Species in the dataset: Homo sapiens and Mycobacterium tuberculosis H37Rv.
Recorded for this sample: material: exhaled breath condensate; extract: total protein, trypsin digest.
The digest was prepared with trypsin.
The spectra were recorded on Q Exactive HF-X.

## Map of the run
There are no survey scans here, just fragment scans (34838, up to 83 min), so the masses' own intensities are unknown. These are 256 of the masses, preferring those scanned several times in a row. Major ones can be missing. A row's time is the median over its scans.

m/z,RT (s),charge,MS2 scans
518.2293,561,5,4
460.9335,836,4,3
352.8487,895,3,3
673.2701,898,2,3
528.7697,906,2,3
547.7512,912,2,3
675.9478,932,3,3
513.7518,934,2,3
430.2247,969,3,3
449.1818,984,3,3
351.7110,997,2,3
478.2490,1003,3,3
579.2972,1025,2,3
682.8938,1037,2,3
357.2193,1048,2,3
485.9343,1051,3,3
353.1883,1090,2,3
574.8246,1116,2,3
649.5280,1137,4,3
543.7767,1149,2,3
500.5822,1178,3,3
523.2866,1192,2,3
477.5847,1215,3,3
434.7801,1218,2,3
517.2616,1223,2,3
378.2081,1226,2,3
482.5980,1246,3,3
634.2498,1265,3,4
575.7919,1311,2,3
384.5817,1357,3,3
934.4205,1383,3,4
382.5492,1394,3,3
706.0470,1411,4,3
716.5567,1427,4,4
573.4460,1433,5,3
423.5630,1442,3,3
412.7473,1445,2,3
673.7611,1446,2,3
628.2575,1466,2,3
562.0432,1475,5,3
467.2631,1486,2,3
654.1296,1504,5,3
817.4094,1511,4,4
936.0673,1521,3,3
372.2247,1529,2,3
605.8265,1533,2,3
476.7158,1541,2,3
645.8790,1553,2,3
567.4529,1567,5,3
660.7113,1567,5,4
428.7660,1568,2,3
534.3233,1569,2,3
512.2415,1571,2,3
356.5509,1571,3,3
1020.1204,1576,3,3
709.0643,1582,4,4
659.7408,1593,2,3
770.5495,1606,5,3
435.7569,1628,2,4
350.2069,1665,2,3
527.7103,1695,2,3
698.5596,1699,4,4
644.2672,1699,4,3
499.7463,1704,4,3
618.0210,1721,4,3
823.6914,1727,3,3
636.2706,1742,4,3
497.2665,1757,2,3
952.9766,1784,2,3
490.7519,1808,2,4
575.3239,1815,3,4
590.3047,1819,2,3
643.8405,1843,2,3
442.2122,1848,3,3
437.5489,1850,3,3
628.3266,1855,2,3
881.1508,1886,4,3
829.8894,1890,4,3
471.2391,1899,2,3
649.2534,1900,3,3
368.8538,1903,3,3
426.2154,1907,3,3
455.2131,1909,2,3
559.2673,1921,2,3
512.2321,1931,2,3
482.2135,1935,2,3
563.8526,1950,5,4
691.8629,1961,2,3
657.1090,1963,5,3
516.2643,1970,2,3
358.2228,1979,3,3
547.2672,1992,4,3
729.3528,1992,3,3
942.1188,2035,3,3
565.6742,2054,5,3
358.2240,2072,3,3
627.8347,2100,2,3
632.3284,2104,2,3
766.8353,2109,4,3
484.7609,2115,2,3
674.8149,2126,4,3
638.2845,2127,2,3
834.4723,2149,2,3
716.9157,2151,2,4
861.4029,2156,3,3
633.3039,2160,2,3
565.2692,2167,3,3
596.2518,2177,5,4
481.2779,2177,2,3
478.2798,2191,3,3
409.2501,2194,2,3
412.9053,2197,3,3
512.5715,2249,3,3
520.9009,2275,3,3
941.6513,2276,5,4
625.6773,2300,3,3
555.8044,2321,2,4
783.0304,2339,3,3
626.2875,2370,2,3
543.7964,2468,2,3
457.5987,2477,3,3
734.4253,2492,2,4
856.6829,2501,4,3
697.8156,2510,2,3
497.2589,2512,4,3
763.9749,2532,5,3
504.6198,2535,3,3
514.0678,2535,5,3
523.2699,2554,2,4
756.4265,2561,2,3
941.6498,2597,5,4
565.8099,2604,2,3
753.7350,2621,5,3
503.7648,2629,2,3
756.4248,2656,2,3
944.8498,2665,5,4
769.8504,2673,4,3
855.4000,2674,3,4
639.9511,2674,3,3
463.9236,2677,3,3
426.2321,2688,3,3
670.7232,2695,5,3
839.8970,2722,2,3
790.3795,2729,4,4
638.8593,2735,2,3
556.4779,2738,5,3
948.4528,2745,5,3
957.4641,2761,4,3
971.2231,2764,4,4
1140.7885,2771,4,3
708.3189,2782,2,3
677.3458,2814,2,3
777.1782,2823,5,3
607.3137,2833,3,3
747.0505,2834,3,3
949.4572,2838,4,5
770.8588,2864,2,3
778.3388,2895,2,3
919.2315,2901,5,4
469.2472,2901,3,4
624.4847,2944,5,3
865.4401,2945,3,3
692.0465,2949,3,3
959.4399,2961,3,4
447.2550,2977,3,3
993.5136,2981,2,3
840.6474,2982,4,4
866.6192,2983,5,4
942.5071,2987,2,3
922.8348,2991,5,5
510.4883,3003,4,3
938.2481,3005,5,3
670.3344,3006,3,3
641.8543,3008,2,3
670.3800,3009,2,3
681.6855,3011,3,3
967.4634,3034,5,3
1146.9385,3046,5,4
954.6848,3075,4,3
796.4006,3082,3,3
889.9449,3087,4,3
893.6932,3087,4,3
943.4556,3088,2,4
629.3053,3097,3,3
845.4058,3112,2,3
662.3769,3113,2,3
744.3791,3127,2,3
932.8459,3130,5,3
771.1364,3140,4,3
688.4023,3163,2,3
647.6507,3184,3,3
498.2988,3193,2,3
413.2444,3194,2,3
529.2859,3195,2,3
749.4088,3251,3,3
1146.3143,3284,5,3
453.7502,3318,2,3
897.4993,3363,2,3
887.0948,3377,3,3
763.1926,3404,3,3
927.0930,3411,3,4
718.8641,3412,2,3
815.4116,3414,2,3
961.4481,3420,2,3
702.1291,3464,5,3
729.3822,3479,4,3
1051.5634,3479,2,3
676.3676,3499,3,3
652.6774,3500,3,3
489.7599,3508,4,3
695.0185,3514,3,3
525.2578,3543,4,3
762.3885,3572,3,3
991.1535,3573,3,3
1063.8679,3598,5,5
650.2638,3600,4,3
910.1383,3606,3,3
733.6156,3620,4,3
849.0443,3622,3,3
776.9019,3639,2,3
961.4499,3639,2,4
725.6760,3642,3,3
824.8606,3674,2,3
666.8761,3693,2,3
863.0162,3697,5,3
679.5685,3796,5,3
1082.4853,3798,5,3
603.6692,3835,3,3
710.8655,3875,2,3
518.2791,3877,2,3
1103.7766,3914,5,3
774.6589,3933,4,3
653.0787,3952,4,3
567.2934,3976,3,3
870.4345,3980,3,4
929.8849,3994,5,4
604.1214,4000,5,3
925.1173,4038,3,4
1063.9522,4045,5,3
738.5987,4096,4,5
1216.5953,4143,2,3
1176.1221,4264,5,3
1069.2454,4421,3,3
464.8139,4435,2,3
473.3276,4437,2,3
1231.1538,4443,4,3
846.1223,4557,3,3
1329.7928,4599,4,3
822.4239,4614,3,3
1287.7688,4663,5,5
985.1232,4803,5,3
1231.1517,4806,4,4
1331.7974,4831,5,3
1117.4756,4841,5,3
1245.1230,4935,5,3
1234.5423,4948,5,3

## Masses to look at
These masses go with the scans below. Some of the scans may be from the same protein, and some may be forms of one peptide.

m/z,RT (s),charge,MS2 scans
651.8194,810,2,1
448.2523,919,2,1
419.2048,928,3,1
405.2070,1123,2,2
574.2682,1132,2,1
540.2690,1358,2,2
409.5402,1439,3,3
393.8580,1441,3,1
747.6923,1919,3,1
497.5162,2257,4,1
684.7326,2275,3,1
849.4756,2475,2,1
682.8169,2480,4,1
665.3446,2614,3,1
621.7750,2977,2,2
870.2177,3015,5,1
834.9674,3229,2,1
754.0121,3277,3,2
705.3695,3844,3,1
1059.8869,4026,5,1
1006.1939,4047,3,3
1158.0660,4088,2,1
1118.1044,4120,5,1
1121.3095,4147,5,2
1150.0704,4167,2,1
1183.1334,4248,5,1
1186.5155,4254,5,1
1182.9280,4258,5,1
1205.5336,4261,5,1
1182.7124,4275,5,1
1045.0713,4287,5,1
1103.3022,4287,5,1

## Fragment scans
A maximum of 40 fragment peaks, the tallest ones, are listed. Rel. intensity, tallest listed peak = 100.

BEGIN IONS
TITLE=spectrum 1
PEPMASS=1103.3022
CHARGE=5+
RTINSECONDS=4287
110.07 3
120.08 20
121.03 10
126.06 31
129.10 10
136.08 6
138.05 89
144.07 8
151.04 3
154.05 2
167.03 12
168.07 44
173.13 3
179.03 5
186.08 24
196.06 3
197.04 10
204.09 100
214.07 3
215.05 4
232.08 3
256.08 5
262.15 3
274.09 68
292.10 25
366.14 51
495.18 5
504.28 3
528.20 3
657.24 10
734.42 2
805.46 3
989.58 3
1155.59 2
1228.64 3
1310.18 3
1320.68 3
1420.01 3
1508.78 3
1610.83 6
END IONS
Peak assignments: nothing assigned
Putative IDs: unidentified

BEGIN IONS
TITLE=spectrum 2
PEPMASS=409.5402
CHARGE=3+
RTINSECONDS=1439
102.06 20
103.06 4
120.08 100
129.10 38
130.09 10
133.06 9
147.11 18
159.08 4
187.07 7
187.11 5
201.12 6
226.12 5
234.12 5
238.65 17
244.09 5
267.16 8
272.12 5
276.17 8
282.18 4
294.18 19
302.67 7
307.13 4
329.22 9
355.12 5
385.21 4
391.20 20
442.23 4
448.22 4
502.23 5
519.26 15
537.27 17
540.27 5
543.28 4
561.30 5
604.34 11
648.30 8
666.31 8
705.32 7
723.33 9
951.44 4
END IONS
Peak assignments: [(147.11, "y1"), (294.18, "y2"), (537.27, "y4"), (666.31, "y5"), (723.33, "y6"), (951.44, "y8"), (540.27, "y9(2+)"), (276.17, "b2"), (391.20, "b3"), (561.30, "b5"), (129.10, "y1-18"), (130.09, "y1-17"), (519.26, "y4-18"), (648.30, "y5-18"), (705.32, "y6-18"), (159.08, "int(GE-28)"), (187.07, "int(GE)"), (244.09, "int(EN)"), (102.06, "imm(E)"), (120.08, "imm(F)")]
Putative IDs: {"FKDLGEENFK": "near certain"}
From: Albumin (ALB, P02768)

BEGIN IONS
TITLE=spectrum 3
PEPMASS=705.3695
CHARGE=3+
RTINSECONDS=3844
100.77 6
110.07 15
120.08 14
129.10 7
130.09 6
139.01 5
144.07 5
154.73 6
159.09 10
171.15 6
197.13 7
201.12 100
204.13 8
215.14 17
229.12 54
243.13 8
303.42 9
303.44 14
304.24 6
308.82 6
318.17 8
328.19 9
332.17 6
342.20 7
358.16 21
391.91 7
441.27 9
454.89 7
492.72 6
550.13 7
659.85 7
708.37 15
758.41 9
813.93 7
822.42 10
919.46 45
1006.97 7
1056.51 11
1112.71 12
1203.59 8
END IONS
Peak assignments: [(204.13, "y2"), (318.17, "y3"), (822.42, "y7"), (919.46, "y8"), (1056.51, "y9"), (1203.59, "y10"), (229.12, "b2"), (358.16, "b3"), (129.10, "y1-18"), (130.09, "y1-17"), (201.12, "a2"), (215.14, "int(LE-28)"), (243.13, "int(LE)"), (328.19, "int(EVV)"), (342.20, "int(IEV)"), (441.27, "int(IEVV)"), (110.07, "imm(H)"), (120.08, "imm(F)")]
Putative IDs: {"DLEIEVVLFHPNYNINGK": "near certain"}
From: Complement factor B (CFB, P00751)

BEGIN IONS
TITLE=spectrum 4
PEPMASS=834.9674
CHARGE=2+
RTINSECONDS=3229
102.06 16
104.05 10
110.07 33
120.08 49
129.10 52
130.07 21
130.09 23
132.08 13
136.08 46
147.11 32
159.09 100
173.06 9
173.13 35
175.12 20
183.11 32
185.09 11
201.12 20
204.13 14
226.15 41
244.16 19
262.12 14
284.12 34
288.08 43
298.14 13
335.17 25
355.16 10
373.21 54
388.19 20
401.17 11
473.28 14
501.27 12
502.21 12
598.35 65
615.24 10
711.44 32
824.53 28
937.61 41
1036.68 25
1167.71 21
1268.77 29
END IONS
Peak assignments: [(147.11, "y1"), (373.21, "y3"), (598.35, "y5"), (711.44, "y6"), (824.53, "y7"), (937.61, "y8"), (1036.68, "y9"), (1167.71, "y10"), (1268.77, "y11"), (173.06, "b2"), (288.08, "b3"), (401.17, "b4"), (502.21, "b5"), (129.10, "y1-18"), (130.09, "y1-17"), (615.24, "b6-18"), (226.15, "int(PK)"), (102.06, "imm(E)"), (104.05, "imm(M)")]
Putative IDs: {"GDDITMVLILPKPEK": "near certain"}
From: Antithrombin-III (SERPINC1, P01008)

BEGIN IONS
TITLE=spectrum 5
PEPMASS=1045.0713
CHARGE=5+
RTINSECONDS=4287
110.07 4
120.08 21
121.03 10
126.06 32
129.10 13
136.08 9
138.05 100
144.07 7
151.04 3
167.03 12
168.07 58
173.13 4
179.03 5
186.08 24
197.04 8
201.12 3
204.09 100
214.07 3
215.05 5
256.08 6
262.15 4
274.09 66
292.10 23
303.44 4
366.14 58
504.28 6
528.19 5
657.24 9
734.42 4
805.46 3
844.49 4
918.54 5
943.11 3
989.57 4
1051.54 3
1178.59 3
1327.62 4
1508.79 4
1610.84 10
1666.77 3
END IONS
Peak assignments: nothing assigned
Putative IDs: no confident match

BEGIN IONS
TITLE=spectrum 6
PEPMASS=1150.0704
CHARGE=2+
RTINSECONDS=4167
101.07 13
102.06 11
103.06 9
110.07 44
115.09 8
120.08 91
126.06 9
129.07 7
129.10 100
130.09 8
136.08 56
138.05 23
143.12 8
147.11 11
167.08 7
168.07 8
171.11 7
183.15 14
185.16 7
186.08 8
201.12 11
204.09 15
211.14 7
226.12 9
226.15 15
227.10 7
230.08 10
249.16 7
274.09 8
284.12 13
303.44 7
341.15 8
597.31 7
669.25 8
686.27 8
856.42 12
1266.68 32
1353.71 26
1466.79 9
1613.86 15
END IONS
Peak assignments: [(147.11, "y1"), (597.31, "y5"), (856.42, "y8"), (1266.68, "y12"), (1353.71, "y13"), (1466.79, "y14"), (1613.86, "y15"), (230.08, "b2"), (686.27, "b6"), (129.10, "y1-18"), (130.09, "y1-17"), (669.25, "b6-17"), (120.08, "imm(F)")]
Putative IDs: {"NDNDNIFLSPLSISTAFAMTK": "very likely"}
From: Antithrombin-III (SERPINC1, P01008)

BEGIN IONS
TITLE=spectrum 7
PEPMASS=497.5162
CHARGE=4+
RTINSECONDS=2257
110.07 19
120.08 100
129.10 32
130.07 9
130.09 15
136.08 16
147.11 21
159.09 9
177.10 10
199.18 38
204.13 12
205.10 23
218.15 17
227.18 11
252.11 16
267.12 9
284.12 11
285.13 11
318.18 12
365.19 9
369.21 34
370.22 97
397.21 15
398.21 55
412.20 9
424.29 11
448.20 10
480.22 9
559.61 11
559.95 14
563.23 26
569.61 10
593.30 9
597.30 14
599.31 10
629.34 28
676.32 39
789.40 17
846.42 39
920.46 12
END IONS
Peak assignments: [(147.11, "y1"), (218.15, "y2"), (629.34, "y5"), (920.46, "y8"), (227.18, "b2"), (129.10, "y1-18"), (130.09, "y1-17"), (846.42, "y7-17"), (199.18, "a2"), (252.11, "int(GGH)"), (365.19, "int(LGGH)"), (412.20, "int(PWQ)"), (110.07, "imm(H)"), (120.08, "imm(F)"), (159.09, "imm(W)")]
Putative IDs: {"ILGGHLDAK(hex)GSFPWQAK": "long shot"}
From: Haptoglobin (HP, P00738) (or a close relative), if the peptide is right

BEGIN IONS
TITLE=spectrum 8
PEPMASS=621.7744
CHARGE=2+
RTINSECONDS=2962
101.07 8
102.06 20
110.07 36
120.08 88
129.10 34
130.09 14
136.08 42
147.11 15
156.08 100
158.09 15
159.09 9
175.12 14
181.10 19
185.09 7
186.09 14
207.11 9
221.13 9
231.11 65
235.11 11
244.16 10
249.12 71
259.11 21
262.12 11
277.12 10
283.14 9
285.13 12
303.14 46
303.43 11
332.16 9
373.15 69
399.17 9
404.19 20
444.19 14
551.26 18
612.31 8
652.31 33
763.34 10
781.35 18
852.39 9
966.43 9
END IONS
Peak assignments: [(156.08, "y1"), (303.14, "y2"), (404.19, "y3"), (551.26, "y4"), (652.31, "y5"), (781.35, "y6"), (852.39, "y7"), (966.43, "y8"), (277.12, "b2"), (285.13, "y2-18"), (763.34, "y6-18"), (259.11, "b2-18"), (373.15, "b3-18"), (444.19, "b4-18"), (102.06, "a1"), (249.12, "a2"), (158.09, "int(NA-28)"), (186.09, "int(NA)"), (262.12, "int(FN)"), (110.07, "imm(H)"), (120.08, "imm(F)")]
Putative IDs: {"EFNAETFTFH": "near certain"}
From: Albumin (ALB, P02768)

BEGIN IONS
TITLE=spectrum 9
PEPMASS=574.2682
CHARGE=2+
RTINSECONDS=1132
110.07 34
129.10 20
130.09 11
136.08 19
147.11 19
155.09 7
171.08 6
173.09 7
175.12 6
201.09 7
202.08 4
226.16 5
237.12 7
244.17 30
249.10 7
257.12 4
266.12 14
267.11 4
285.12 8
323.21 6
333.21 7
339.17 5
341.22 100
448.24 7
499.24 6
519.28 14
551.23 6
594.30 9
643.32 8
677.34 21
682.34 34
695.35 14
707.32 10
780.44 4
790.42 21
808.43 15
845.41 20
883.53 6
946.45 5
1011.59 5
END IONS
Peak assignments: [(147.11, "y1"), (333.21, "y3"), (448.24, "y4"), (519.28, "y5"), (682.34, "y6"), (845.41, "y7"), (946.45, "y8"), (202.08, "b3"), (129.10, "y1-18"), (130.09, "y1-17"), (285.12, "b4-18"), (136.08, "imm(Y)")]
Putative IDs: {"GGSTYYADSVK": "near certain"}
From: Immunoglobulin heavy variable 3-23 (IGHV3-23, P01764) (or a close relative)

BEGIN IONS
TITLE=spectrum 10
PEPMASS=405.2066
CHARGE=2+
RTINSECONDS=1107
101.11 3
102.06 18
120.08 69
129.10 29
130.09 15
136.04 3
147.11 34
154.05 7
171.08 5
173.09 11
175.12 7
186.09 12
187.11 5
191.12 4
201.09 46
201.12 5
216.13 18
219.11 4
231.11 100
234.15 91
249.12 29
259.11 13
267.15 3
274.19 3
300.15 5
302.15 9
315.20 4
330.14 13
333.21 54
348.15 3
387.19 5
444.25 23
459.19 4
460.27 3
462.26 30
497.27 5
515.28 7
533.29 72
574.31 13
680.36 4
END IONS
Peak assignments: [(147.11, "y1"), (234.15, "y2"), (333.21, "y3"), (462.26, "y4"), (533.29, "y5"), (267.15, "y5(2+)"), (680.36, "y6"), (348.15, "b3"), (129.10, "y1-18"), (130.09, "y1-17"), (216.13, "y2-18"), (315.20, "y3-18"), (444.25, "y4-18"), (515.28, "y5-18"), (259.11, "b2-18"), (330.14, "b3-18"), (459.19, "b4-18"), (102.06, "a1"), (249.12, "a2"), (173.09, "int(AE-28)"), (187.11, "int(VS)"), (191.12, "int(FA-28)"), (201.09, "int(AE)"), (219.11, "int(FA)"), (300.15, "int(AEV)"), (387.19, "int(AEVS)"), (101.11, "imm(K)"), (120.08, "imm(F)")]
Putative IDs: {"EFAEVSK": "near certain"}
From: Albumin (ALB, P02768)

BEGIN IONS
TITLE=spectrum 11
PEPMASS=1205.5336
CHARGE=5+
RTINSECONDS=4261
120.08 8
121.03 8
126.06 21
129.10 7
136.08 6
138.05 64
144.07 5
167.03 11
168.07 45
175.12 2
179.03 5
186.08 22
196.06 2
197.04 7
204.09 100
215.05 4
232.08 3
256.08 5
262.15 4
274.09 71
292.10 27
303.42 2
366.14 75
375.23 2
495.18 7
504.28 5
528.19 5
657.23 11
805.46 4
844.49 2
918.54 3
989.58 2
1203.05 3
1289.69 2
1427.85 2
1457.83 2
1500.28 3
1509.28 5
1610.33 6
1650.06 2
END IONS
Peak assignments: nothing assigned
Putative IDs: unidentified

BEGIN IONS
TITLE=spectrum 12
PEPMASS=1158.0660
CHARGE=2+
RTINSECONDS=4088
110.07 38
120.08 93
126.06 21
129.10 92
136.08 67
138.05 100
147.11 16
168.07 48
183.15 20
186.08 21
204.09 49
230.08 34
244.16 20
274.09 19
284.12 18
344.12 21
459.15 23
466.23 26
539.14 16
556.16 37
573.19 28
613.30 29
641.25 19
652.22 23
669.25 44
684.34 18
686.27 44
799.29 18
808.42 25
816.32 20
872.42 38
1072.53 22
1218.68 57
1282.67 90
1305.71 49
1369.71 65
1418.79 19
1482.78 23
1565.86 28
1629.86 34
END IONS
Compared with scan 6, this peptide measures about 15.99 Da heavier. Recurring here: that scan's b2, b6 and y1. Moved by the same mass: that scan's y5 to 613.30, y8 to 872.42, y12 to 1282.67, y13 to 1369.71, y14 to 1482.78.
Peak assignments: [(147.11, "y1"), (466.23, "y4"), (613.30, "y5"), (684.34, "y6"), (872.42, "y8"), (1072.53, "y10"), (1282.67, "y12"), (1369.71, "y13"), (1482.78, "y14"), (1629.86, "y15"), (230.08, "b2"), (344.12, "b3"), (459.15, "b4"), (573.19, "b5"), (686.27, "b6"), (129.10, "y1-18"), (808.42, "y8-64"), (1218.68, "y12-64"), (1305.71, "y13-64"), (1418.79, "y14-64"), (1565.86, "y15-64"), (556.16, "b5-17"), (669.25, "b6-17"), (816.32, "b7-17"), (120.08, "imm(F)")]
Putative IDs: {"NDNDNIFLSPLSISTAFAM(ox)TK": "near certain"}
From: Antithrombin-III (SERPINC1, P01008)

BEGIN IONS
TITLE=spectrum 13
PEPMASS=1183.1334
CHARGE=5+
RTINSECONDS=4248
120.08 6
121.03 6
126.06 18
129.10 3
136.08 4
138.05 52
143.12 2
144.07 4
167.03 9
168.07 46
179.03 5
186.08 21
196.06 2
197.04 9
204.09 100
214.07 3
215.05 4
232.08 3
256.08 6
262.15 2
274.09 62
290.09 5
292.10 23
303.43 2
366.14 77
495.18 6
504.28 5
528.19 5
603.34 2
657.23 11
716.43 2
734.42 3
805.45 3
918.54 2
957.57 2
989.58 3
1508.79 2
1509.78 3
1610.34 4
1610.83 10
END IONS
Peak assignments: [(262.15, "y2"), (504.28, "y4"), (603.34, "y5"), (716.43, "y6"), (957.57, "y8"), (734.42, "b7"), (805.45, "b8"), (918.54, "b9"), (989.58, "b10"), (138.05, "HexNAc fragment"), (144.07, "HexNAc fragment"), (168.07, "HexNAc-2H2O"), (186.08, "HexNAc-H2O"), (204.09, "HexNAc"), (274.09, "NeuAc-H2O"), (292.10, "NeuAc"), (366.14, "HexHexNAc"), (528.19, "Hex2HexNAc"), (657.23, "HexHexNAcNeuAc"), (1508.79, "Y0(2+)"), (1610.34, "Y1(2+)"), (120.08, "imm(F)"), (136.08, "imm(Y)"), (1610.83, "Y1(2+) isotope")]
Putative IDs: {"VVHAVEVALATFNAESNGSYLQLVEISR with an N-glycan of about 2895 Da, composition not settled": "very likely"}

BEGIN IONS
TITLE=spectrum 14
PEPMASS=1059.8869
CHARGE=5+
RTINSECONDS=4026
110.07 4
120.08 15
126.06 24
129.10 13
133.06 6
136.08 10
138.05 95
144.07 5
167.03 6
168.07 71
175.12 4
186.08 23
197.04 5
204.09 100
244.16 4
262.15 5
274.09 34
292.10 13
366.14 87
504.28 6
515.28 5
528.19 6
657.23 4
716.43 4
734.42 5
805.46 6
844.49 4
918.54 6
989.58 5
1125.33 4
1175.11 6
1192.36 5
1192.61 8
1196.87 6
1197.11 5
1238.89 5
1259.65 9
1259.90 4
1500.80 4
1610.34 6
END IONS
Peak assignments: nothing assigned
Putative IDs: no reliable match

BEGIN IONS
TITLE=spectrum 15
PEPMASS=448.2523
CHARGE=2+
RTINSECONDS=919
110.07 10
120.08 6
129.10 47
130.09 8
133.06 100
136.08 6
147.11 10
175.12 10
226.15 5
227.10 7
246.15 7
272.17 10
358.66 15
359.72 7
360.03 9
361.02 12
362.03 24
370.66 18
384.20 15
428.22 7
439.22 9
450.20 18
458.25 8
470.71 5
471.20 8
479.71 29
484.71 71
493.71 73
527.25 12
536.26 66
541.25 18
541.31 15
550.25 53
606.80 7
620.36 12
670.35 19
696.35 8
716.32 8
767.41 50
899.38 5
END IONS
Peak assignments: [(175.12, "y1"), (428.22, "y4"), (541.31, "y5"), (670.35, "y6"), (767.41, "y7"), (384.20, "y7(2+)"), (226.15, "b2")]
Putative IDs: {"KPELVN(-nh3)GR": "toss-up"}
From: C4b-binding protein alpha chain (C4BPA, P04003), if the peptide is right

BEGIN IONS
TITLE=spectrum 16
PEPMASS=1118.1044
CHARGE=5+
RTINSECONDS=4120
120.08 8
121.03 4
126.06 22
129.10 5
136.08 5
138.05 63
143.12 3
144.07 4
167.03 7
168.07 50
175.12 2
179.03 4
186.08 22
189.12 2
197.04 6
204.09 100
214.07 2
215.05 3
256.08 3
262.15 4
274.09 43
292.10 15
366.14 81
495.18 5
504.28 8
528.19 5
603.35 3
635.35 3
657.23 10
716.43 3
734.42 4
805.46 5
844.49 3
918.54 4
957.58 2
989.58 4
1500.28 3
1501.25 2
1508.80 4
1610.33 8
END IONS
Peak assignments: [(175.12, "y1"), (262.15, "y2"), (504.28, "y4"), (603.35, "y5"), (716.43, "y6"), (844.49, "y7"), (957.58, "y8"), (635.35, "b6"), (734.42, "b7"), (805.46, "b8"), (918.54, "b9"), (989.58, "b10"), (138.05, "HexNAc fragment"), (144.07, "HexNAc fragment"), (168.07, "HexNAc-2H2O"), (186.08, "HexNAc-H2O"), (204.09, "HexNAc"), (274.09, "NeuAc-H2O"), (292.10, "NeuAc"), (366.14, "HexHexNAc"), (528.19, "Hex2HexNAc"), (657.23, "HexHexNAcNeuAc"), (1508.80, "Y0(2+)"), (1610.33, "Y1(2+)"), (120.08, "imm(F)"), (136.08, "imm(Y)")]
Putative IDs: {"VVHAVEVALATFNAESN(HexNAc5Hex6NeuAc2)GSYLQLVEISR": "very likely"}

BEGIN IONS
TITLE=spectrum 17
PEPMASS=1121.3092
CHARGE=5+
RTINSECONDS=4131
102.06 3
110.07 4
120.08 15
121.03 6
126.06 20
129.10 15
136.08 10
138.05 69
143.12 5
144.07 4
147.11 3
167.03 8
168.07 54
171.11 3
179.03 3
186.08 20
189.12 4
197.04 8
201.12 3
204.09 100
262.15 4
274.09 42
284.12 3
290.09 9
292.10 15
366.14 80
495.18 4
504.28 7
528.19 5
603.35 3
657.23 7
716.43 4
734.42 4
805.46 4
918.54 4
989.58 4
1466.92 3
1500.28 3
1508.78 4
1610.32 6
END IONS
Peak assignments: [(262.15, "y2"), (504.28, "y4"), (603.35, "y5"), (716.43, "y6"), (734.42, "b7"), (805.46, "b8"), (918.54, "b9"), (989.58, "b10"), (138.05, "HexNAc fragment"), (144.07, "HexNAc fragment"), (168.07, "HexNAc-2H2O"), (186.08, "HexNAc-H2O"), (204.09, "HexNAc"), (290.09, "NeuGc-H2O"), (366.14, "HexHexNAc"), (528.19, "Hex2HexNAc"), (1508.78, "Y0(2+)"), (1610.32, "Y1(2+)"), (143.12, "int(AV-28)"), (171.11, "int(AV)"), (201.12, "int(IS)"), (102.06, "imm(E)"), (110.07, "imm(H)"), (120.08, "imm(F)"), (136.08, "imm(Y)")]
Putative IDs: {"VVHAVEVALATFNAESNGSYLQLVEISR, glycosylated (about 2586 Da of glycan, composition uncertain)": "very likely"}

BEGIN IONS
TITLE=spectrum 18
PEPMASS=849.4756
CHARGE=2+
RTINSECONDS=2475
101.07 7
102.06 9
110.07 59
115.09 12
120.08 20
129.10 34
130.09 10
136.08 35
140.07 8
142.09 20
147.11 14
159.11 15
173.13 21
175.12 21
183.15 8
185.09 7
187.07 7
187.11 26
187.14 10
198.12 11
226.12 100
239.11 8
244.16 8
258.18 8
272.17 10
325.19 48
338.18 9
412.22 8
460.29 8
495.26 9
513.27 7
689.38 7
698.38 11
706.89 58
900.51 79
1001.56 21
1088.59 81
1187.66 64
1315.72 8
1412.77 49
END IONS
Peak assignments: [(175.12, "y1"), (900.51, "y8"), (1001.56, "y9"), (1088.59, "y10"), (1187.66, "y11"), (1315.72, "y12"), (1412.77, "y13"), (706.89, "y13(2+)"), (698.38, "y13-17(2+)"), (159.11, "a1"), (258.18, "a2"), (187.11, "int(VS)"), (198.12, "int(PQ-28)"), (226.12, "int(PQ)"), (325.19, "int(VPQ)"), (412.22, "int(PQVS)"), (513.27, "int(PQVST)"), (101.07, "imm(Q)"), (102.06, "imm(E)")]
Putative IDs: {"K(cm)VPQVSTPTLVEVSR": "likely"}
From: Albumin (ALB, P02768), if the peptide is right

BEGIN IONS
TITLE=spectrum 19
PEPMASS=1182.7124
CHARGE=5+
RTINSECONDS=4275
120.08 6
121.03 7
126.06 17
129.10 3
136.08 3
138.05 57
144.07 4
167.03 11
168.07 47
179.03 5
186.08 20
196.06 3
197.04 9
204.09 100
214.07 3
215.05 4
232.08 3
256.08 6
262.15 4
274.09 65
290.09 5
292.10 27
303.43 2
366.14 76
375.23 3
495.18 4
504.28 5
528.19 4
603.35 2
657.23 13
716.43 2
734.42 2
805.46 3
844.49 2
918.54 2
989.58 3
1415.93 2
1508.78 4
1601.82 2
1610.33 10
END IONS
Peak assignments: [(262.15, "y2"), (375.23, "y3"), (504.28, "y4"), (603.35, "y5"), (716.43, "y6"), (844.49, "y7"), (734.42, "b7"), (805.46, "b8"), (918.54, "b9"), (989.58, "b10"), (138.05, "HexNAc fragment"), (144.07, "HexNAc fragment"), (168.07, "HexNAc-2H2O"), (186.08, "HexNAc-H2O"), (204.09, "HexNAc"), (274.09, "NeuAc-H2O"), (290.09, "NeuGc-H2O"), (292.10, "NeuAc"), (366.14, "HexHexNAc"), (528.19, "Hex2HexNAc"), (657.23, "HexHexNAcNeuAc"), (1508.78, "Y0(2+)"), (1610.33, "Y1(2+)"), (120.08, "imm(F)"), (136.08, "imm(Y)")]
Putative IDs: {"VVHAVEVALATFNAESN(HexNAc5Hex6NeuAc1NeuGc2)GSYLQLVEISR": "very likely"}

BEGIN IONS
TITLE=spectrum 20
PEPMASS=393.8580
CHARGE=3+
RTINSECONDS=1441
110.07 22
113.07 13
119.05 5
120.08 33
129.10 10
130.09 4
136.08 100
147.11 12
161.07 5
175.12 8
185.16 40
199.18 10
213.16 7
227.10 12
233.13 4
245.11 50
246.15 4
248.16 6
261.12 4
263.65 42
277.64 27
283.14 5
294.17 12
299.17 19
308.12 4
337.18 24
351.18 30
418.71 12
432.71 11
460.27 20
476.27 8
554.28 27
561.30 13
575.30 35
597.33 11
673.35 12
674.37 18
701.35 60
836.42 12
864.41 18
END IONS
Peak assignments: [(245.11, "y2"), (294.17, "b2"), (554.28, "b4"), (277.64, "b4(2+)"), (701.35, "b5"), (351.18, "b5(2+)"), (864.41, "b6"), (432.71, "b6(2+)"), (227.10, "y2-18"), (673.35, "a5"), (836.42, "a6"), (233.13, "int(PY-28)"), (261.12, "int(PY)"), (110.07, "imm(H)"), (120.08, "imm(F)"), (136.08, "imm(Y)")]
Putative IDs: {"RHPYFYAPE": "near certain"}
From: Albumin (ALB, P02768)

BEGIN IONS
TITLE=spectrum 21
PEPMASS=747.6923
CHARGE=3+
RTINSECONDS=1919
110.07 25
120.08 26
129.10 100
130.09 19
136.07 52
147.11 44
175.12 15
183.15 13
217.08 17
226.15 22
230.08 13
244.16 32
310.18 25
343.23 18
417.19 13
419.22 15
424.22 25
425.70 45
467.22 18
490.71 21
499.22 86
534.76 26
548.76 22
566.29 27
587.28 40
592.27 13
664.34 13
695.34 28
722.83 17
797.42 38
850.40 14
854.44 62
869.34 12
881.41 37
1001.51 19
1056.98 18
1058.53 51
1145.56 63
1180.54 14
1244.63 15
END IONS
Peak assignments: [(147.11, "y1"), (310.18, "y2"), (424.22, "y3"), (587.28, "y4"), (797.42, "y6"), (854.44, "y7"), (1001.51, "y8"), (1058.53, "y9"), (1145.56, "y10"), (1244.63, "y11"), (1056.98, "y19(2+)"), (226.15, "b2"), (664.34, "b6"), (850.40, "b8"), (425.70, "b8(2+)"), (499.22, "b9(2+)"), (548.76, "b10(2+)"), (592.27, "b11(2+)"), (722.83, "b14(2+)"), (129.10, "y1-18"), (130.09, "y1-17"), (417.19, "b8-17(2+)"), (490.71, "b9-17(2+)"), (110.07, "imm(H)"), (120.08, "imm(F)"), (136.07, "imm(Y)")]
Putative IDs: {"KPDVSHGEM(ox)VSGFGPIYNYK": "near certain"}
From: C4b-binding protein alpha chain (C4BPA, P04003)

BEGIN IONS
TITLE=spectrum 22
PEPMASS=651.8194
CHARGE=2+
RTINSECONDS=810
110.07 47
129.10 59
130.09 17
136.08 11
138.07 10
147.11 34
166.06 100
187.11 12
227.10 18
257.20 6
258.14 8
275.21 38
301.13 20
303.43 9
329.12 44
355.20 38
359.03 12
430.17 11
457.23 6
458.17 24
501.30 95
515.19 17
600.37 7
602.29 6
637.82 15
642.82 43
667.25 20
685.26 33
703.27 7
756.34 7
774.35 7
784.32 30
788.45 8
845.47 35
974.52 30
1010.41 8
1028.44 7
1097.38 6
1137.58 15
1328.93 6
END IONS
Peak assignments: [(147.11, "y1"), (275.21, "y2"), (501.30, "y4"), (600.37, "y5"), (788.45, "y7"), (845.47, "y8"), (974.52, "y9"), (1137.58, "y10"), (166.06, "b1"), (329.12, "b2"), (458.17, "b3"), (515.19, "b4"), (703.27, "b6"), (1028.44, "b9"), (129.10, "y1-18"), (130.09, "y1-17"), (257.20, "y2-18"), (685.26, "b6-18"), (784.32, "b7-18"), (1010.41, "b9-18"), (138.07, "a1"), (301.13, "a2"), (430.17, "a3"), (642.82, "p-18(2+)"), (227.10, "int(PE)"), (258.14, "int(EK)"), (355.20, "int(PEK)"), (110.07, "imm(H)"), (136.08, "imm(Y)")]
Putative IDs: {"(fo)-HYEGSTVPEKK": "very likely"}
From: Haptoglobin (HP, P00738)

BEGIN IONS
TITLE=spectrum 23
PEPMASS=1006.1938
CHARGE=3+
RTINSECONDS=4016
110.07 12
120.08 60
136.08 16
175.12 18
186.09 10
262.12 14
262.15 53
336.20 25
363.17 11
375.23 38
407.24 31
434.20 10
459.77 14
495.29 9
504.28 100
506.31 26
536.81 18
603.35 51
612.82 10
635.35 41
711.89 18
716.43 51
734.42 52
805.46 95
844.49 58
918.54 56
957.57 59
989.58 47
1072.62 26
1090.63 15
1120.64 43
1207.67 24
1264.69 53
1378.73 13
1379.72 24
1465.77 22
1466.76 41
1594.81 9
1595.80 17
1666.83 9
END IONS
Peak assignments: [(175.12, "y1"), (262.15, "y2"), (375.23, "y3"), (504.28, "y4"), (603.35, "y5"), (716.43, "y6"), (844.49, "y7"), (957.57, "y8"), (1120.64, "y9"), (1207.67, "y10"), (1264.69, "y11"), (1378.73, "y12"), (1465.77, "y13"), (1594.81, "y14"), (336.20, "b3"), (407.24, "b4"), (506.31, "b5"), (635.35, "b6"), (734.42, "b7"), (805.46, "b8"), (918.54, "b9"), (459.77, "b9(2+)"), (989.58, "b10"), (495.29, "b10(2+)"), (1090.63, "b11"), (711.89, "b14(2+)"), (1072.62, "b11-18"), (536.81, "b11-18(2+)"), (186.09, "int(NA)"), (262.12, "int(FN)"), (363.17, "int(TFN)"), (434.20, "int(ATFN)"), (110.07, "imm(H)"), (120.08, "imm(F)"), (136.08, "imm(Y)")]
Putative IDs: {"VVHAVEVALATFNAESNGSYLQLVEISR": "near certain"}

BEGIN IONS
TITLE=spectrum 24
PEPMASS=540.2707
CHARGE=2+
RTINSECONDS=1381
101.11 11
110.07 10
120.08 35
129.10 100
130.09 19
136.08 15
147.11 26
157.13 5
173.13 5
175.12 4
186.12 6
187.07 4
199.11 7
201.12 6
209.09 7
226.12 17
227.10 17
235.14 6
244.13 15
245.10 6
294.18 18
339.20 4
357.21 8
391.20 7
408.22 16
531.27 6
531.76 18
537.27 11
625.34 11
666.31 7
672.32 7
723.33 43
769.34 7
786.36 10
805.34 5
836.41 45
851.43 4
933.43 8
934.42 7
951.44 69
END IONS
Relative to scan 2, this peptide measures about 147.07 Da lighter. Recurring here: that scan's y1, y2, y4, y5, y6 and y8. Moved by the same mass: scan 2's b3 to 244.13 (b2 here).
Peak assignments: [(147.11, "y1"), (294.18, "y2"), (408.22, "y3"), (537.27, "y4"), (666.31, "y5"), (723.33, "y6"), (836.41, "y7"), (951.44, "y8"), (244.13, "b2"), (357.21, "b3"), (672.32, "b6"), (786.36, "b7"), (933.43, "b8"), (129.10, "y1-18"), (130.09, "y1-17"), (391.20, "y3-17"), (934.42, "y8-17"), (226.12, "b2-18"), (227.10, "b2-17"), (339.20, "b3-18"), (199.11, "b4-17(2+)"), (769.34, "b7-17"), (101.11, "a1"), (531.27, "p-18(2+)"), (531.76, "p-17(2+)"), (187.07, "int(GE)"), (120.08, "imm(F)")]
Putative IDs: {"KDLGEENFK": "near certain"}
From: Albumin (ALB, P02768)

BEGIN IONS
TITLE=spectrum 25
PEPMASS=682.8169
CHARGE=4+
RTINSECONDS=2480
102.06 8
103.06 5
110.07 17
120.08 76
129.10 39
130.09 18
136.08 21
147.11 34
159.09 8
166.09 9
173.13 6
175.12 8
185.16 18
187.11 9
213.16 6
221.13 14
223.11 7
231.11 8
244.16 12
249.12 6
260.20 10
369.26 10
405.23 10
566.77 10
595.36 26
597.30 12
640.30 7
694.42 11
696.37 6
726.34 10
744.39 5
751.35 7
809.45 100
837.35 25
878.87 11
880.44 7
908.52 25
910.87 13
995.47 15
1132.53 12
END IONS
Peak assignments: [(147.11, "y1"), (260.20, "y2"), (880.44, "y7"), (995.47, "y8"), (1132.53, "y9"), (566.77, "y9(2+)"), (640.30, "y10(2+)"), (726.34, "y12(2+)"), (837.35, "y13(2+)"), (910.87, "y14(2+)"), (213.16, "b2"), (369.26, "b3"), (595.36, "b5"), (694.42, "b6"), (809.45, "b7"), (405.23, "b7(2+)"), (908.52, "b8"), (129.10, "y1-18"), (130.09, "y1-17"), (878.87, "y14-64(2+)"), (185.16, "a2"), (221.13, "int(TF-28)"), (231.11, "int(TF-18)"), (249.12, "int(TF)"), (102.06, "imm(E)"), (110.07, "imm(H)"), (120.08, "imm(F)")]
Putative IDs: {"LVRPEVDVM(ox)C(cys)TAFHDNEETFLK": "very likely"}
From: Albumin (ALB, P02768)

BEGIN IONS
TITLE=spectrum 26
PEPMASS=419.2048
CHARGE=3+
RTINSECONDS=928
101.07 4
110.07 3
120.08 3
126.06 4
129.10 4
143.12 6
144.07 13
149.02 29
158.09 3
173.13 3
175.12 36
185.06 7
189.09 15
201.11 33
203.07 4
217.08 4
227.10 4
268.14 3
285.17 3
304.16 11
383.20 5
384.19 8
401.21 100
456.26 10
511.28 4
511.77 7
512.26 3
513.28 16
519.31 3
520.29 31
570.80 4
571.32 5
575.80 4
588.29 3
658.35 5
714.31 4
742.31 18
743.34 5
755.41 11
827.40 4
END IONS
Peak assignments: [(175.12, "y1"), (304.16, "y2"), (401.21, "y3"), (201.11, "y3(2+)"), (571.32, "y5"), (658.35, "y6"), (755.41, "y7"), (456.26, "y8(2+)"), (513.28, "y9(2+)"), (742.31, "b7"), (158.09, "y1-17"), (383.20, "y3-18"), (384.19, "y3-17"), (203.07, "a2"), (714.31, "a7"), (227.10, "int(PE)")]
Putative IDs: {"(fo)-DSNRPSGIPER": "toss-up", "DS(fo)NRPSGIPER": "long shot"}
Positional isomers that this scan does not fully resolve.
From: Immunoglobulin lambda variable 3-9 (IGLV3-9, A0A075B6K5) (or a close relative)

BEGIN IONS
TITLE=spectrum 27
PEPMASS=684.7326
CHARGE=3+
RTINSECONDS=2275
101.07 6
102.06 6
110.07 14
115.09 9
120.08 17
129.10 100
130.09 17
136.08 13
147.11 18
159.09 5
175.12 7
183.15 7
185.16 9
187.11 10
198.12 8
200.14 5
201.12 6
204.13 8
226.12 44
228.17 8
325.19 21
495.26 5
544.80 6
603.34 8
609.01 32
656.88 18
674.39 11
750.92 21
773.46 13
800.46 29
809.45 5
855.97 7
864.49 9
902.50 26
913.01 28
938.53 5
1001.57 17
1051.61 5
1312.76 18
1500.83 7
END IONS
Peak assignments: [(147.11, "y1"), (204.13, "y2"), (674.39, "y6"), (773.46, "y7"), (902.50, "y8"), (1001.57, "y9"), (1312.76, "y12"), (656.88, "y12(2+)"), (1500.83, "y14"), (750.92, "y14(2+)"), (800.46, "y15(2+)"), (864.49, "y16(2+)"), (913.01, "y17(2+)"), (609.01, "y17(3+)"), (228.17, "b2"), (938.53, "b9"), (1051.61, "b10"), (129.10, "y1-18"), (130.09, "y1-17"), (187.11, "y2-17"), (855.97, "y16-17(2+)"), (198.12, "int(PQ-28)"), (226.12, "int(PQ)"), (325.19, "int(VPQ)"), (101.07, "imm(Q)"), (102.06, "imm(E)")]
Putative IDs: {"KVPQVSTPTLVEVSRNLGK": "near certain"}
From: Albumin (ALB, P02768)

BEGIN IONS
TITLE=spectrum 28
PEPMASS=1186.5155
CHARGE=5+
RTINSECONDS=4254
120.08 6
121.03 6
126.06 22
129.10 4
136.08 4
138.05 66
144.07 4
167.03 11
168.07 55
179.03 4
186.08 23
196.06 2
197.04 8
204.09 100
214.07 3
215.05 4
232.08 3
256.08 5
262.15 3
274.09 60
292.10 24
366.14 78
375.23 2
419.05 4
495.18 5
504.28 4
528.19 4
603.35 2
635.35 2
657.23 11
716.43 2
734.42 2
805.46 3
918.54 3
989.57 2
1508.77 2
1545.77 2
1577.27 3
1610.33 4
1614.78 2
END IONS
Peak assignments: [(262.15, "y2"), (375.23, "y3"), (504.28, "y4"), (603.35, "y5"), (716.43, "y6"), (635.35, "b6"), (734.42, "b7"), (805.46, "b8"), (918.54, "b9"), (989.57, "b10"), (138.05, "HexNAc fragment"), (144.07, "HexNAc fragment"), (168.07, "HexNAc-2H2O"), (186.08, "HexNAc-H2O"), (204.09, "HexNAc"), (274.09, "NeuAc-H2O"), (292.10, "NeuAc"), (366.14, "HexHexNAc"), (528.19, "Hex2HexNAc"), (657.23, "HexHexNAcNeuAc"), (1508.77, "Y0(2+)"), (1610.33, "Y1(2+)"), (120.08, "imm(F)"), (136.08, "imm(Y)")]
Putative IDs: {"VVHAVEVALATFNAESN(HexNAc5Hex8NeuAc1NeuGc1)GSYLQLVEISR isolated at M+2": "very likely"}

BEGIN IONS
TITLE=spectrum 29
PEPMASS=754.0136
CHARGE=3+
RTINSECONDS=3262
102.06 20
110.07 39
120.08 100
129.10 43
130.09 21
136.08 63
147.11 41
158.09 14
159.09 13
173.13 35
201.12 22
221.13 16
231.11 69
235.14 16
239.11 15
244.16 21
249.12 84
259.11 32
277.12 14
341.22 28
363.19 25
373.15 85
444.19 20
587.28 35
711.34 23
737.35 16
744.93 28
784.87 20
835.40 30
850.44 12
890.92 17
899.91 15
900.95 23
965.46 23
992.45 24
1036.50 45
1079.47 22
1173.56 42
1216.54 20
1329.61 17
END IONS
Peak assignments: [(147.11, "y1"), (363.19, "y3"), (737.35, "y6"), (850.44, "y7"), (965.46, "y8"), (1036.50, "y9"), (1173.56, "y10"), (587.28, "y10(2+)"), (711.34, "y12(2+)"), (784.87, "y13(2+)"), (835.40, "y14(2+)"), (899.91, "y15(2+)"), (992.45, "y17(2+)"), (277.12, "b2"), (129.10, "y1-18"), (130.09, "y1-17"), (890.92, "y15-18(2+)"), (259.11, "b2-18"), (373.15, "b3-18"), (444.19, "b4-18"), (102.06, "a1"), (249.12, "a2"), (173.13, "int(LS-28)"), (201.12, "int(LS)"), (110.07, "imm(H)"), (120.08, "imm(F)")]
Putative IDs: {"EFNAETFTFHADIC(cam)TLSEK": "near certain"}
From: Albumin (ALB, P02768)

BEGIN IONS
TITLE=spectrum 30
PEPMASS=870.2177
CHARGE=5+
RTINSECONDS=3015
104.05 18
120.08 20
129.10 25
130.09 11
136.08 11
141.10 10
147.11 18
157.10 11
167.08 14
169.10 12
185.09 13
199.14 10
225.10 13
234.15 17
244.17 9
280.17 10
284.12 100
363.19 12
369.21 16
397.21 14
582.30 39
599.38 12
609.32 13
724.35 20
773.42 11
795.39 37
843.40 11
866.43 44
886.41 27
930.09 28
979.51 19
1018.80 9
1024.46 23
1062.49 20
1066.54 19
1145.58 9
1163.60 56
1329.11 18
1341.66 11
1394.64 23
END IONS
Peak assignments: [(147.11, "y1"), (234.15, "y2"), (363.19, "y3"), (609.32, "y5"), (724.35, "y6"), (795.39, "y7"), (866.43, "y8"), (979.51, "y9"), (1066.54, "y10"), (1163.60, "y11"), (582.30, "y11(2+)"), (1394.64, "b24(2+)"), (930.09, "b24(3+)"), (1024.46, "b27(3+)"), (129.10, "y1-18"), (130.09, "y1-17"), (1145.58, "y11-18"), (141.10, "int(PA-28)"), (157.10, "int(PS-28)"), (167.08, "int(PS-18)"), (169.10, "int(PA)"), (185.09, "int(PS)"), (225.10, "int(SH)"), (284.12, "int(PAD)"), (369.21, "int(PSLA)"), (397.21, "int(PADL)"), (104.05, "imm(M)"), (120.08, "imm(F)")]
Putative IDs: {"LKECCEKPLLEKSHCIAEVENDEM(ox)PADLPSLAADFVESK": "toss-up", "LKECCEKPLLEKSH(ox)CIAEVENDEMPADLPSLAADFVESK": "long shot", "LKECCEKP(ox)LLEKSHCIAEVENDEMPADLPSLAADFVESK": "long shot"}
Positional isomers that this scan does not fully resolve.
From: Albumin (ALB, P02768)

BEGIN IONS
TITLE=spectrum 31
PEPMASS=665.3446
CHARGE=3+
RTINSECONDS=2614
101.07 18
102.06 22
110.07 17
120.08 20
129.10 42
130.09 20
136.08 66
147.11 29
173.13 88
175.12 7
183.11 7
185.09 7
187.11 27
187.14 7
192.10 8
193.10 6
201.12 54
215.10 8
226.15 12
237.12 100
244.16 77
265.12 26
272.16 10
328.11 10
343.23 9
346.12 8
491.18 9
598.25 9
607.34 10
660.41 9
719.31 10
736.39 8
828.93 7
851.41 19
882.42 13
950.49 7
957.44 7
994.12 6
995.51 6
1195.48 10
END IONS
Peak assignments: [(175.12, "y1"), (660.41, "y6"), (882.42, "y7"), (995.51, "y8"), (828.93, "y14(2+)"), (201.12, "b2"), (183.11, "b2-18"), (173.13, "a2"), (272.16, "int(TVA)"), (110.07, "imm(H)"), (120.08, "imm(F)")]
Putative IDs: {"SLHTLFGDKLC(cys)TVATLR": "toss-up"}
From: Albumin (ALB, P02768), if the peptide is right

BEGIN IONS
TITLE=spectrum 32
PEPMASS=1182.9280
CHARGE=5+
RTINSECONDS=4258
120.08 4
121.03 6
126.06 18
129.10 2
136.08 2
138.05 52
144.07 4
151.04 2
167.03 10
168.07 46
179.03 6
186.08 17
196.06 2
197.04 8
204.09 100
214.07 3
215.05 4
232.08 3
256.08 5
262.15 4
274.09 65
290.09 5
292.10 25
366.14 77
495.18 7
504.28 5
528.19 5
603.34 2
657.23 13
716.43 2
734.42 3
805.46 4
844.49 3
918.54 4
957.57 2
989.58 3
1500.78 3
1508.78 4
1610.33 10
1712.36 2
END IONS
Peak assignments: [(262.15, "y2"), (504.28, "y4"), (603.34, "y5"), (716.43, "y6"), (844.49, "y7"), (957.57, "y8"), (734.42, "b7"), (805.46, "b8"), (918.54, "b9"), (989.58, "b10"), (138.05, "HexNAc fragment"), (144.07, "HexNAc fragment"), (168.07, "HexNAc-2H2O"), (186.08, "HexNAc-H2O"), (204.09, "HexNAc"), (274.09, "NeuAc-H2O"), (292.10, "NeuAc"), (366.14, "HexHexNAc"), (528.19, "Hex2HexNAc"), (657.23, "HexHexNAcNeuAc"), (1508.78, "Y0(2+)"), (1610.33, "Y1(2+)"), (120.08, "imm(F)"), (136.08, "imm(Y)")]
Putative IDs: {"VVHAVEVALATFNAESNGSYLQLVEISR plus an N-glycan near 2894 Da; its composition is open": "very likely"}

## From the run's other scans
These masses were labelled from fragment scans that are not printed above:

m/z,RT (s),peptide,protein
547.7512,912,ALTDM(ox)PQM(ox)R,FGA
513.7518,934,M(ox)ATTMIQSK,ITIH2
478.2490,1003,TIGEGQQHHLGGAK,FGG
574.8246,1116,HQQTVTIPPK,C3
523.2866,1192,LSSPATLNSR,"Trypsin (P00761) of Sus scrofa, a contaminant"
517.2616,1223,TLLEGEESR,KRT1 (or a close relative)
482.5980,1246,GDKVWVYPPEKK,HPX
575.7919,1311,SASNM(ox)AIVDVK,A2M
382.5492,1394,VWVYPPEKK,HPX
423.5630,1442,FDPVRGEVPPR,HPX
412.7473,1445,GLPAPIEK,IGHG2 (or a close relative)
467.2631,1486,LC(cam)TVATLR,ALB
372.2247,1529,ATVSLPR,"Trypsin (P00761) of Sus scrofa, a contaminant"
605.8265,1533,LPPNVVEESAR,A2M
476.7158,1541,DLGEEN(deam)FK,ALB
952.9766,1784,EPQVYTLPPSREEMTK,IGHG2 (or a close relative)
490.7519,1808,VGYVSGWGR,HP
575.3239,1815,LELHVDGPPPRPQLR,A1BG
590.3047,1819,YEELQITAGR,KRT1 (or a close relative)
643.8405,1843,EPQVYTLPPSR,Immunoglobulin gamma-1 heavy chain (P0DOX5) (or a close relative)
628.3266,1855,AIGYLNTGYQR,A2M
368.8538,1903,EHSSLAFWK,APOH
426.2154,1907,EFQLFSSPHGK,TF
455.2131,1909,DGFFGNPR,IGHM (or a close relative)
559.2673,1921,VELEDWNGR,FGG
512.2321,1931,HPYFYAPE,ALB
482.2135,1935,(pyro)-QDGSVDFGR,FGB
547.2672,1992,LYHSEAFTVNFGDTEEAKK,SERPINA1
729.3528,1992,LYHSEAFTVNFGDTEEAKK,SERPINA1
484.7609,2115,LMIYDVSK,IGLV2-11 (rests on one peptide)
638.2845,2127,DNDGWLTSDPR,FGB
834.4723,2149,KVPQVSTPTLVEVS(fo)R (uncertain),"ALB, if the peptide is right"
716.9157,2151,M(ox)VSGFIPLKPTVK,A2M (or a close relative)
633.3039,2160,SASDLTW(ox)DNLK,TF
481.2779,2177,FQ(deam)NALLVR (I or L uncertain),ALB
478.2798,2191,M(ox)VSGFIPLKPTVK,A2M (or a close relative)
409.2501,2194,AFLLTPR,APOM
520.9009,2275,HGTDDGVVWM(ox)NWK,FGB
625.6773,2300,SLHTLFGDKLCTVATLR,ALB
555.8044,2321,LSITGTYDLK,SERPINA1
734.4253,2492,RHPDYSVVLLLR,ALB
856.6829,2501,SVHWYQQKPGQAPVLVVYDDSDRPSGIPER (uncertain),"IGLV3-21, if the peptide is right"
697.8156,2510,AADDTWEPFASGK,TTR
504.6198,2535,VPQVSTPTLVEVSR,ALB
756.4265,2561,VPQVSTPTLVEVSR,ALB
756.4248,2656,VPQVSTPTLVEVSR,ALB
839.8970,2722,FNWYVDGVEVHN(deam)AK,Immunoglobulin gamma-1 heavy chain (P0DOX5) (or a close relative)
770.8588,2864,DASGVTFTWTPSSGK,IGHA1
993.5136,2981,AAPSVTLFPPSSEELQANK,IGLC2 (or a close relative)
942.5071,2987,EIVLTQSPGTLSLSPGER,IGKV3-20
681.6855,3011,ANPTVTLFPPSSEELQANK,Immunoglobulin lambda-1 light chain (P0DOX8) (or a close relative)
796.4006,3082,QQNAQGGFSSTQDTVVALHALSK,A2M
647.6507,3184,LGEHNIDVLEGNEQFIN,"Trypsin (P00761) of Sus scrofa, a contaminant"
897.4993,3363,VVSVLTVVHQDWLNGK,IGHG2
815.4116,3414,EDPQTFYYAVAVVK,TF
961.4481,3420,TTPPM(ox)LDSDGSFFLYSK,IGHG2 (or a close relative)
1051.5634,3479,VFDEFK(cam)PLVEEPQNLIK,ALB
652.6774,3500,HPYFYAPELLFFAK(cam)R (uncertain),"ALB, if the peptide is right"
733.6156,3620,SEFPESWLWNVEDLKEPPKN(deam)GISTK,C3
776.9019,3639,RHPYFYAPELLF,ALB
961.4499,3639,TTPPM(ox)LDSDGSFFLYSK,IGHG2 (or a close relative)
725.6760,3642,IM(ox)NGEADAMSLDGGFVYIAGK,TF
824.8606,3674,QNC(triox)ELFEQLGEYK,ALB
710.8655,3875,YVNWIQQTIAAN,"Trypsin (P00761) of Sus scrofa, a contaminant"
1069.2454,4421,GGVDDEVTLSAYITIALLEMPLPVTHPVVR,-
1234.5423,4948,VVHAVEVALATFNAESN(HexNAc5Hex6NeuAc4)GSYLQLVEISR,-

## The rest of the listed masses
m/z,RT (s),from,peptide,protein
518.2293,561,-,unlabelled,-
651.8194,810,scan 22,(fo)-HYEGSTVPEKK,HP
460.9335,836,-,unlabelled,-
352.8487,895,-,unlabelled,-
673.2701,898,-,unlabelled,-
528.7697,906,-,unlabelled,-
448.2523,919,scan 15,KPELVN(-nh3)GR (only a guess),"C4BPA, if the peptide is right"
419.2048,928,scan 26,(fo)-DSNRPSGIPER (site uncertain),IGLV3-9 (or a close relative)
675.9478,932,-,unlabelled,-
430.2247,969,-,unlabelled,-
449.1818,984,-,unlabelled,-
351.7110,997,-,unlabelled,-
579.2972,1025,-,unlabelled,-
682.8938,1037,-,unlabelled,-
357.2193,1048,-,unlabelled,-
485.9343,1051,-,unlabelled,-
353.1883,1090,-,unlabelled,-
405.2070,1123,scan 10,EFAEVSK,ALB
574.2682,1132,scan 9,GGSTYYADSVK,IGHV3-23 (or a close relative)
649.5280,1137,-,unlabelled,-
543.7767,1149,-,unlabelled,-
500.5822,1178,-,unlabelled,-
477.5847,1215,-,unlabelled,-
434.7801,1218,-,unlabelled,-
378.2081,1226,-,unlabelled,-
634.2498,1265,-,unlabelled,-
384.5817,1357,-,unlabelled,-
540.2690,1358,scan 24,KDLGEENFK,ALB
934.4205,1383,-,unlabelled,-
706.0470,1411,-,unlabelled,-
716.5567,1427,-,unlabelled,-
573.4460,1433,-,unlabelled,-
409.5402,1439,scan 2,FKDLGEENFK,ALB
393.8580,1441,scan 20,RHPYFYAPE,ALB
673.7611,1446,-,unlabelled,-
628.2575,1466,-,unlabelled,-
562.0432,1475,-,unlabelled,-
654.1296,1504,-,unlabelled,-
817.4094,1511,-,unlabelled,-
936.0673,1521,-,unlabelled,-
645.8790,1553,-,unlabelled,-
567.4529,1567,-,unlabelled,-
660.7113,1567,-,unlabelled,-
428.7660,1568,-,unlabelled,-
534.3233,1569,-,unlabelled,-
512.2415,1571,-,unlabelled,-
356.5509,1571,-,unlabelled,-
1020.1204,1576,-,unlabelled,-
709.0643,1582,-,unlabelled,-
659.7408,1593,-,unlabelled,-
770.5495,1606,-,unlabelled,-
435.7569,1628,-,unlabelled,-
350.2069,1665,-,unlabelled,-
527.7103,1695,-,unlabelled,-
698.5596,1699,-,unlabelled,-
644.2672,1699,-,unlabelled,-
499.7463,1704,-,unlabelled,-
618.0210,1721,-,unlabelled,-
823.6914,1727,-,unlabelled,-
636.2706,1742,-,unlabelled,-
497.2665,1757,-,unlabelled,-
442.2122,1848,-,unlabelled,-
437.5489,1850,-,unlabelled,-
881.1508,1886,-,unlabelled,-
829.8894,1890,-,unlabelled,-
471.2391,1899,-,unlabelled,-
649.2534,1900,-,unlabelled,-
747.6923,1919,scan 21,KPDVSHGEM(ox)VSGFGPIYNYK,C4BPA
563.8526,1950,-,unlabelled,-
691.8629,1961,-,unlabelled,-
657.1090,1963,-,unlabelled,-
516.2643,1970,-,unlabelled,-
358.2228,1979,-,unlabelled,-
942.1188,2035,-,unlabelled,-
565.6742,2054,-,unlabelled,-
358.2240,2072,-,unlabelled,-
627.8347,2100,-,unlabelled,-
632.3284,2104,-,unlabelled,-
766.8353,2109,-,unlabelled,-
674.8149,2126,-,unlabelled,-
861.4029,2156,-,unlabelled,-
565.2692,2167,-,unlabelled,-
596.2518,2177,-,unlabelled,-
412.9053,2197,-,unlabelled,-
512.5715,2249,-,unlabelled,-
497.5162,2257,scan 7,ILGGHLDAK(hex)GSFPWQAK (only a guess),"HP (or a close relative), if the peptide is right"
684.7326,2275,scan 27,KVPQVSTPTLVEVSRNLGK,ALB
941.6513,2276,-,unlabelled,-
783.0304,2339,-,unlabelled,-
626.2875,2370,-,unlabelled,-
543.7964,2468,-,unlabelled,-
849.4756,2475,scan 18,K(cm)VPQVSTPTLVEVSR (uncertain),"ALB, if the peptide is right"
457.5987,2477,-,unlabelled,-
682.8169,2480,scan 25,LVRPEVDVM(ox)C(cys)TAFHDNEETFLK,ALB
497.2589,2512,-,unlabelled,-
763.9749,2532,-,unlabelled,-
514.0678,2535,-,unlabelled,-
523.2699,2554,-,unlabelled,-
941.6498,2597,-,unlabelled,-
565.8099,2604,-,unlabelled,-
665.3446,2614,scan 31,SLHTLFGDKLC(cys)TVATLR (only a guess),"ALB, if the peptide is right"
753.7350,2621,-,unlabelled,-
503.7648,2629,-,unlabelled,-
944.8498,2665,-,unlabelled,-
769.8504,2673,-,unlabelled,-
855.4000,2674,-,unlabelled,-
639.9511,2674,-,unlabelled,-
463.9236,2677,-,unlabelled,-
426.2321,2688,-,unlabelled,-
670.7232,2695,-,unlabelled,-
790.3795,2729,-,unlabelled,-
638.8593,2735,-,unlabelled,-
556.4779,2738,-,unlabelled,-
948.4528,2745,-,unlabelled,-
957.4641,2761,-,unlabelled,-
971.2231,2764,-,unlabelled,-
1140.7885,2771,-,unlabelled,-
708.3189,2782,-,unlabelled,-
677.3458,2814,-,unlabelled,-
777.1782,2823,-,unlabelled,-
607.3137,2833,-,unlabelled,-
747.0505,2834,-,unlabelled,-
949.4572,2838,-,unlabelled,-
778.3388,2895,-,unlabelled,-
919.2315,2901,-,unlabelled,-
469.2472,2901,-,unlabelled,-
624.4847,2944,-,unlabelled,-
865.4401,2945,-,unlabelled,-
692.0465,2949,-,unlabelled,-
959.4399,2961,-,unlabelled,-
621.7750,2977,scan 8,EFNAETFTFH,ALB
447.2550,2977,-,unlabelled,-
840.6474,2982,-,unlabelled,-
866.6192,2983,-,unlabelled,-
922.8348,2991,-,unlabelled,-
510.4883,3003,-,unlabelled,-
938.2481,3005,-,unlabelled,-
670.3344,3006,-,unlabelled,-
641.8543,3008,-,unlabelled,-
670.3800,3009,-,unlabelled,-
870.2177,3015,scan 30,LKECCEKPLLEKSHCIAEVENDEM(ox)PADLPSLAADFVESK (site uncertain),ALB
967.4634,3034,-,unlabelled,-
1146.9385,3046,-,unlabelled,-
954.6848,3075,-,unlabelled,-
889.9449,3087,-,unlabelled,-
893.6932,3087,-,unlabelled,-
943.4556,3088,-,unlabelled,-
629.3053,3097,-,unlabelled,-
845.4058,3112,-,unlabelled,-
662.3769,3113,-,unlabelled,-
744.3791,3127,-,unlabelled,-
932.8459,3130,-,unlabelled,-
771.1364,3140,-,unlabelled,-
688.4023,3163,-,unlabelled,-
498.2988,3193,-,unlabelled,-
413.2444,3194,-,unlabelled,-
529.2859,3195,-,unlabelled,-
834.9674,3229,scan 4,GDDITMVLILPKPEK,SERPINC1
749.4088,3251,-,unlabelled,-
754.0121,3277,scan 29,EFNAETFTFHADIC(cam)TLSEK,ALB
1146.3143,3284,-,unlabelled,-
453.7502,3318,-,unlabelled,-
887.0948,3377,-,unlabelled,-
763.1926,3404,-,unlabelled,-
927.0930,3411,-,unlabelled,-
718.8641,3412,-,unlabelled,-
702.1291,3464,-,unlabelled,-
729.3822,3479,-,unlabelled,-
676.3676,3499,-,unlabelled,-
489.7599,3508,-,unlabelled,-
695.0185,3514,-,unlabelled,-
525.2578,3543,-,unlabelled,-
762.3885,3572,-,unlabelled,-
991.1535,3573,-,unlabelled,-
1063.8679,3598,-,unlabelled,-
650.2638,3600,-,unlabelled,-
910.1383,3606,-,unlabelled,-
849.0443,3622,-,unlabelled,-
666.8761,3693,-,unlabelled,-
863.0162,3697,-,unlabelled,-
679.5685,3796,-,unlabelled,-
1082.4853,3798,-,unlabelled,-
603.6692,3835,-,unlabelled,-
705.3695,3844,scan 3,DLEIEVVLFHPNYNINGK,CFB
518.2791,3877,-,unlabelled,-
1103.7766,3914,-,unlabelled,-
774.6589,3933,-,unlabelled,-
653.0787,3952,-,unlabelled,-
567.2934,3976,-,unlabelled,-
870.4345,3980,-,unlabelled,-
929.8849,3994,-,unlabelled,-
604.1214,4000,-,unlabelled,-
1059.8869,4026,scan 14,unlabelled,-
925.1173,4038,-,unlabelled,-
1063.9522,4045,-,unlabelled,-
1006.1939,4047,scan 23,VVHAVEVALATFNAESNGSYLQLVEISR,-
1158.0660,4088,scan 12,NDNDNIFLSPLSISTAFAM(ox)TK,SERPINC1
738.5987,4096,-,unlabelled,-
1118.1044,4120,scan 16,VVHAVEVALATFNAESN(HexNAc5Hex6NeuAc2)GSYLQLVEISR,-
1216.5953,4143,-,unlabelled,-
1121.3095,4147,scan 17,"VVHAVEVALATFNAESNGSYLQLVEISR, glycosylated (about 2586 Da of glycan, composition uncertain)",-
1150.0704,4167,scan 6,NDNDNIFLSPLSISTAFAMTK,SERPINC1
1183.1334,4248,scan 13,"VVHAVEVALATFNAESNGSYLQLVEISR with an N-glycan of about 2895 Da, composition not settled",-
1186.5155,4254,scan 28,VVHAVEVALATFNAESN(HexNAc5Hex8NeuAc1NeuGc1)GSYLQLVEISR isolated at M+2,-
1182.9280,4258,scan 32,VVHAVEVALATFNAESNGSYLQLVEISR carrying about 2894 Da of N-glycan of unsettled composition,-
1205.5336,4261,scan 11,unlabelled,-
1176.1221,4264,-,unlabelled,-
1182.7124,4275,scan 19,VVHAVEVALATFNAESN(HexNAc5Hex6NeuAc1NeuGc2)GSYLQLVEISR,-
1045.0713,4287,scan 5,unlabelled,-
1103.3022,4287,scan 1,unlabelled,-
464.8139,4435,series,"probably an ethoxylated polymer, one of a series with steps of C2H4O",-
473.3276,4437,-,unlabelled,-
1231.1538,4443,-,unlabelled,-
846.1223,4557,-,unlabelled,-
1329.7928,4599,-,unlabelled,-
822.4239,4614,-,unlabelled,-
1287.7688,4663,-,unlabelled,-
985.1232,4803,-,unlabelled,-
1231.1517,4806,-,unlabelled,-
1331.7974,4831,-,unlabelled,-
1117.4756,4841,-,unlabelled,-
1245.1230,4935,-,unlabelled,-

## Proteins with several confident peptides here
- Scans 2, 8, 10, 20, 24, 25, 27, 29 and 30: 9 peptides of Albumin (ALB, P02768). These scans cover residues 35-44, 139-160, 169-177, 251-257, 299-337, 438-456 and 525-543 of its 609 residues. Scans 18 and 31 may belong here too.
- Scans 4, 6 and 12: 2 peptides of Antithrombin-III (SERPINC1, P01008). These scans cover residues 103-123 and 308-322 of its 464 residues.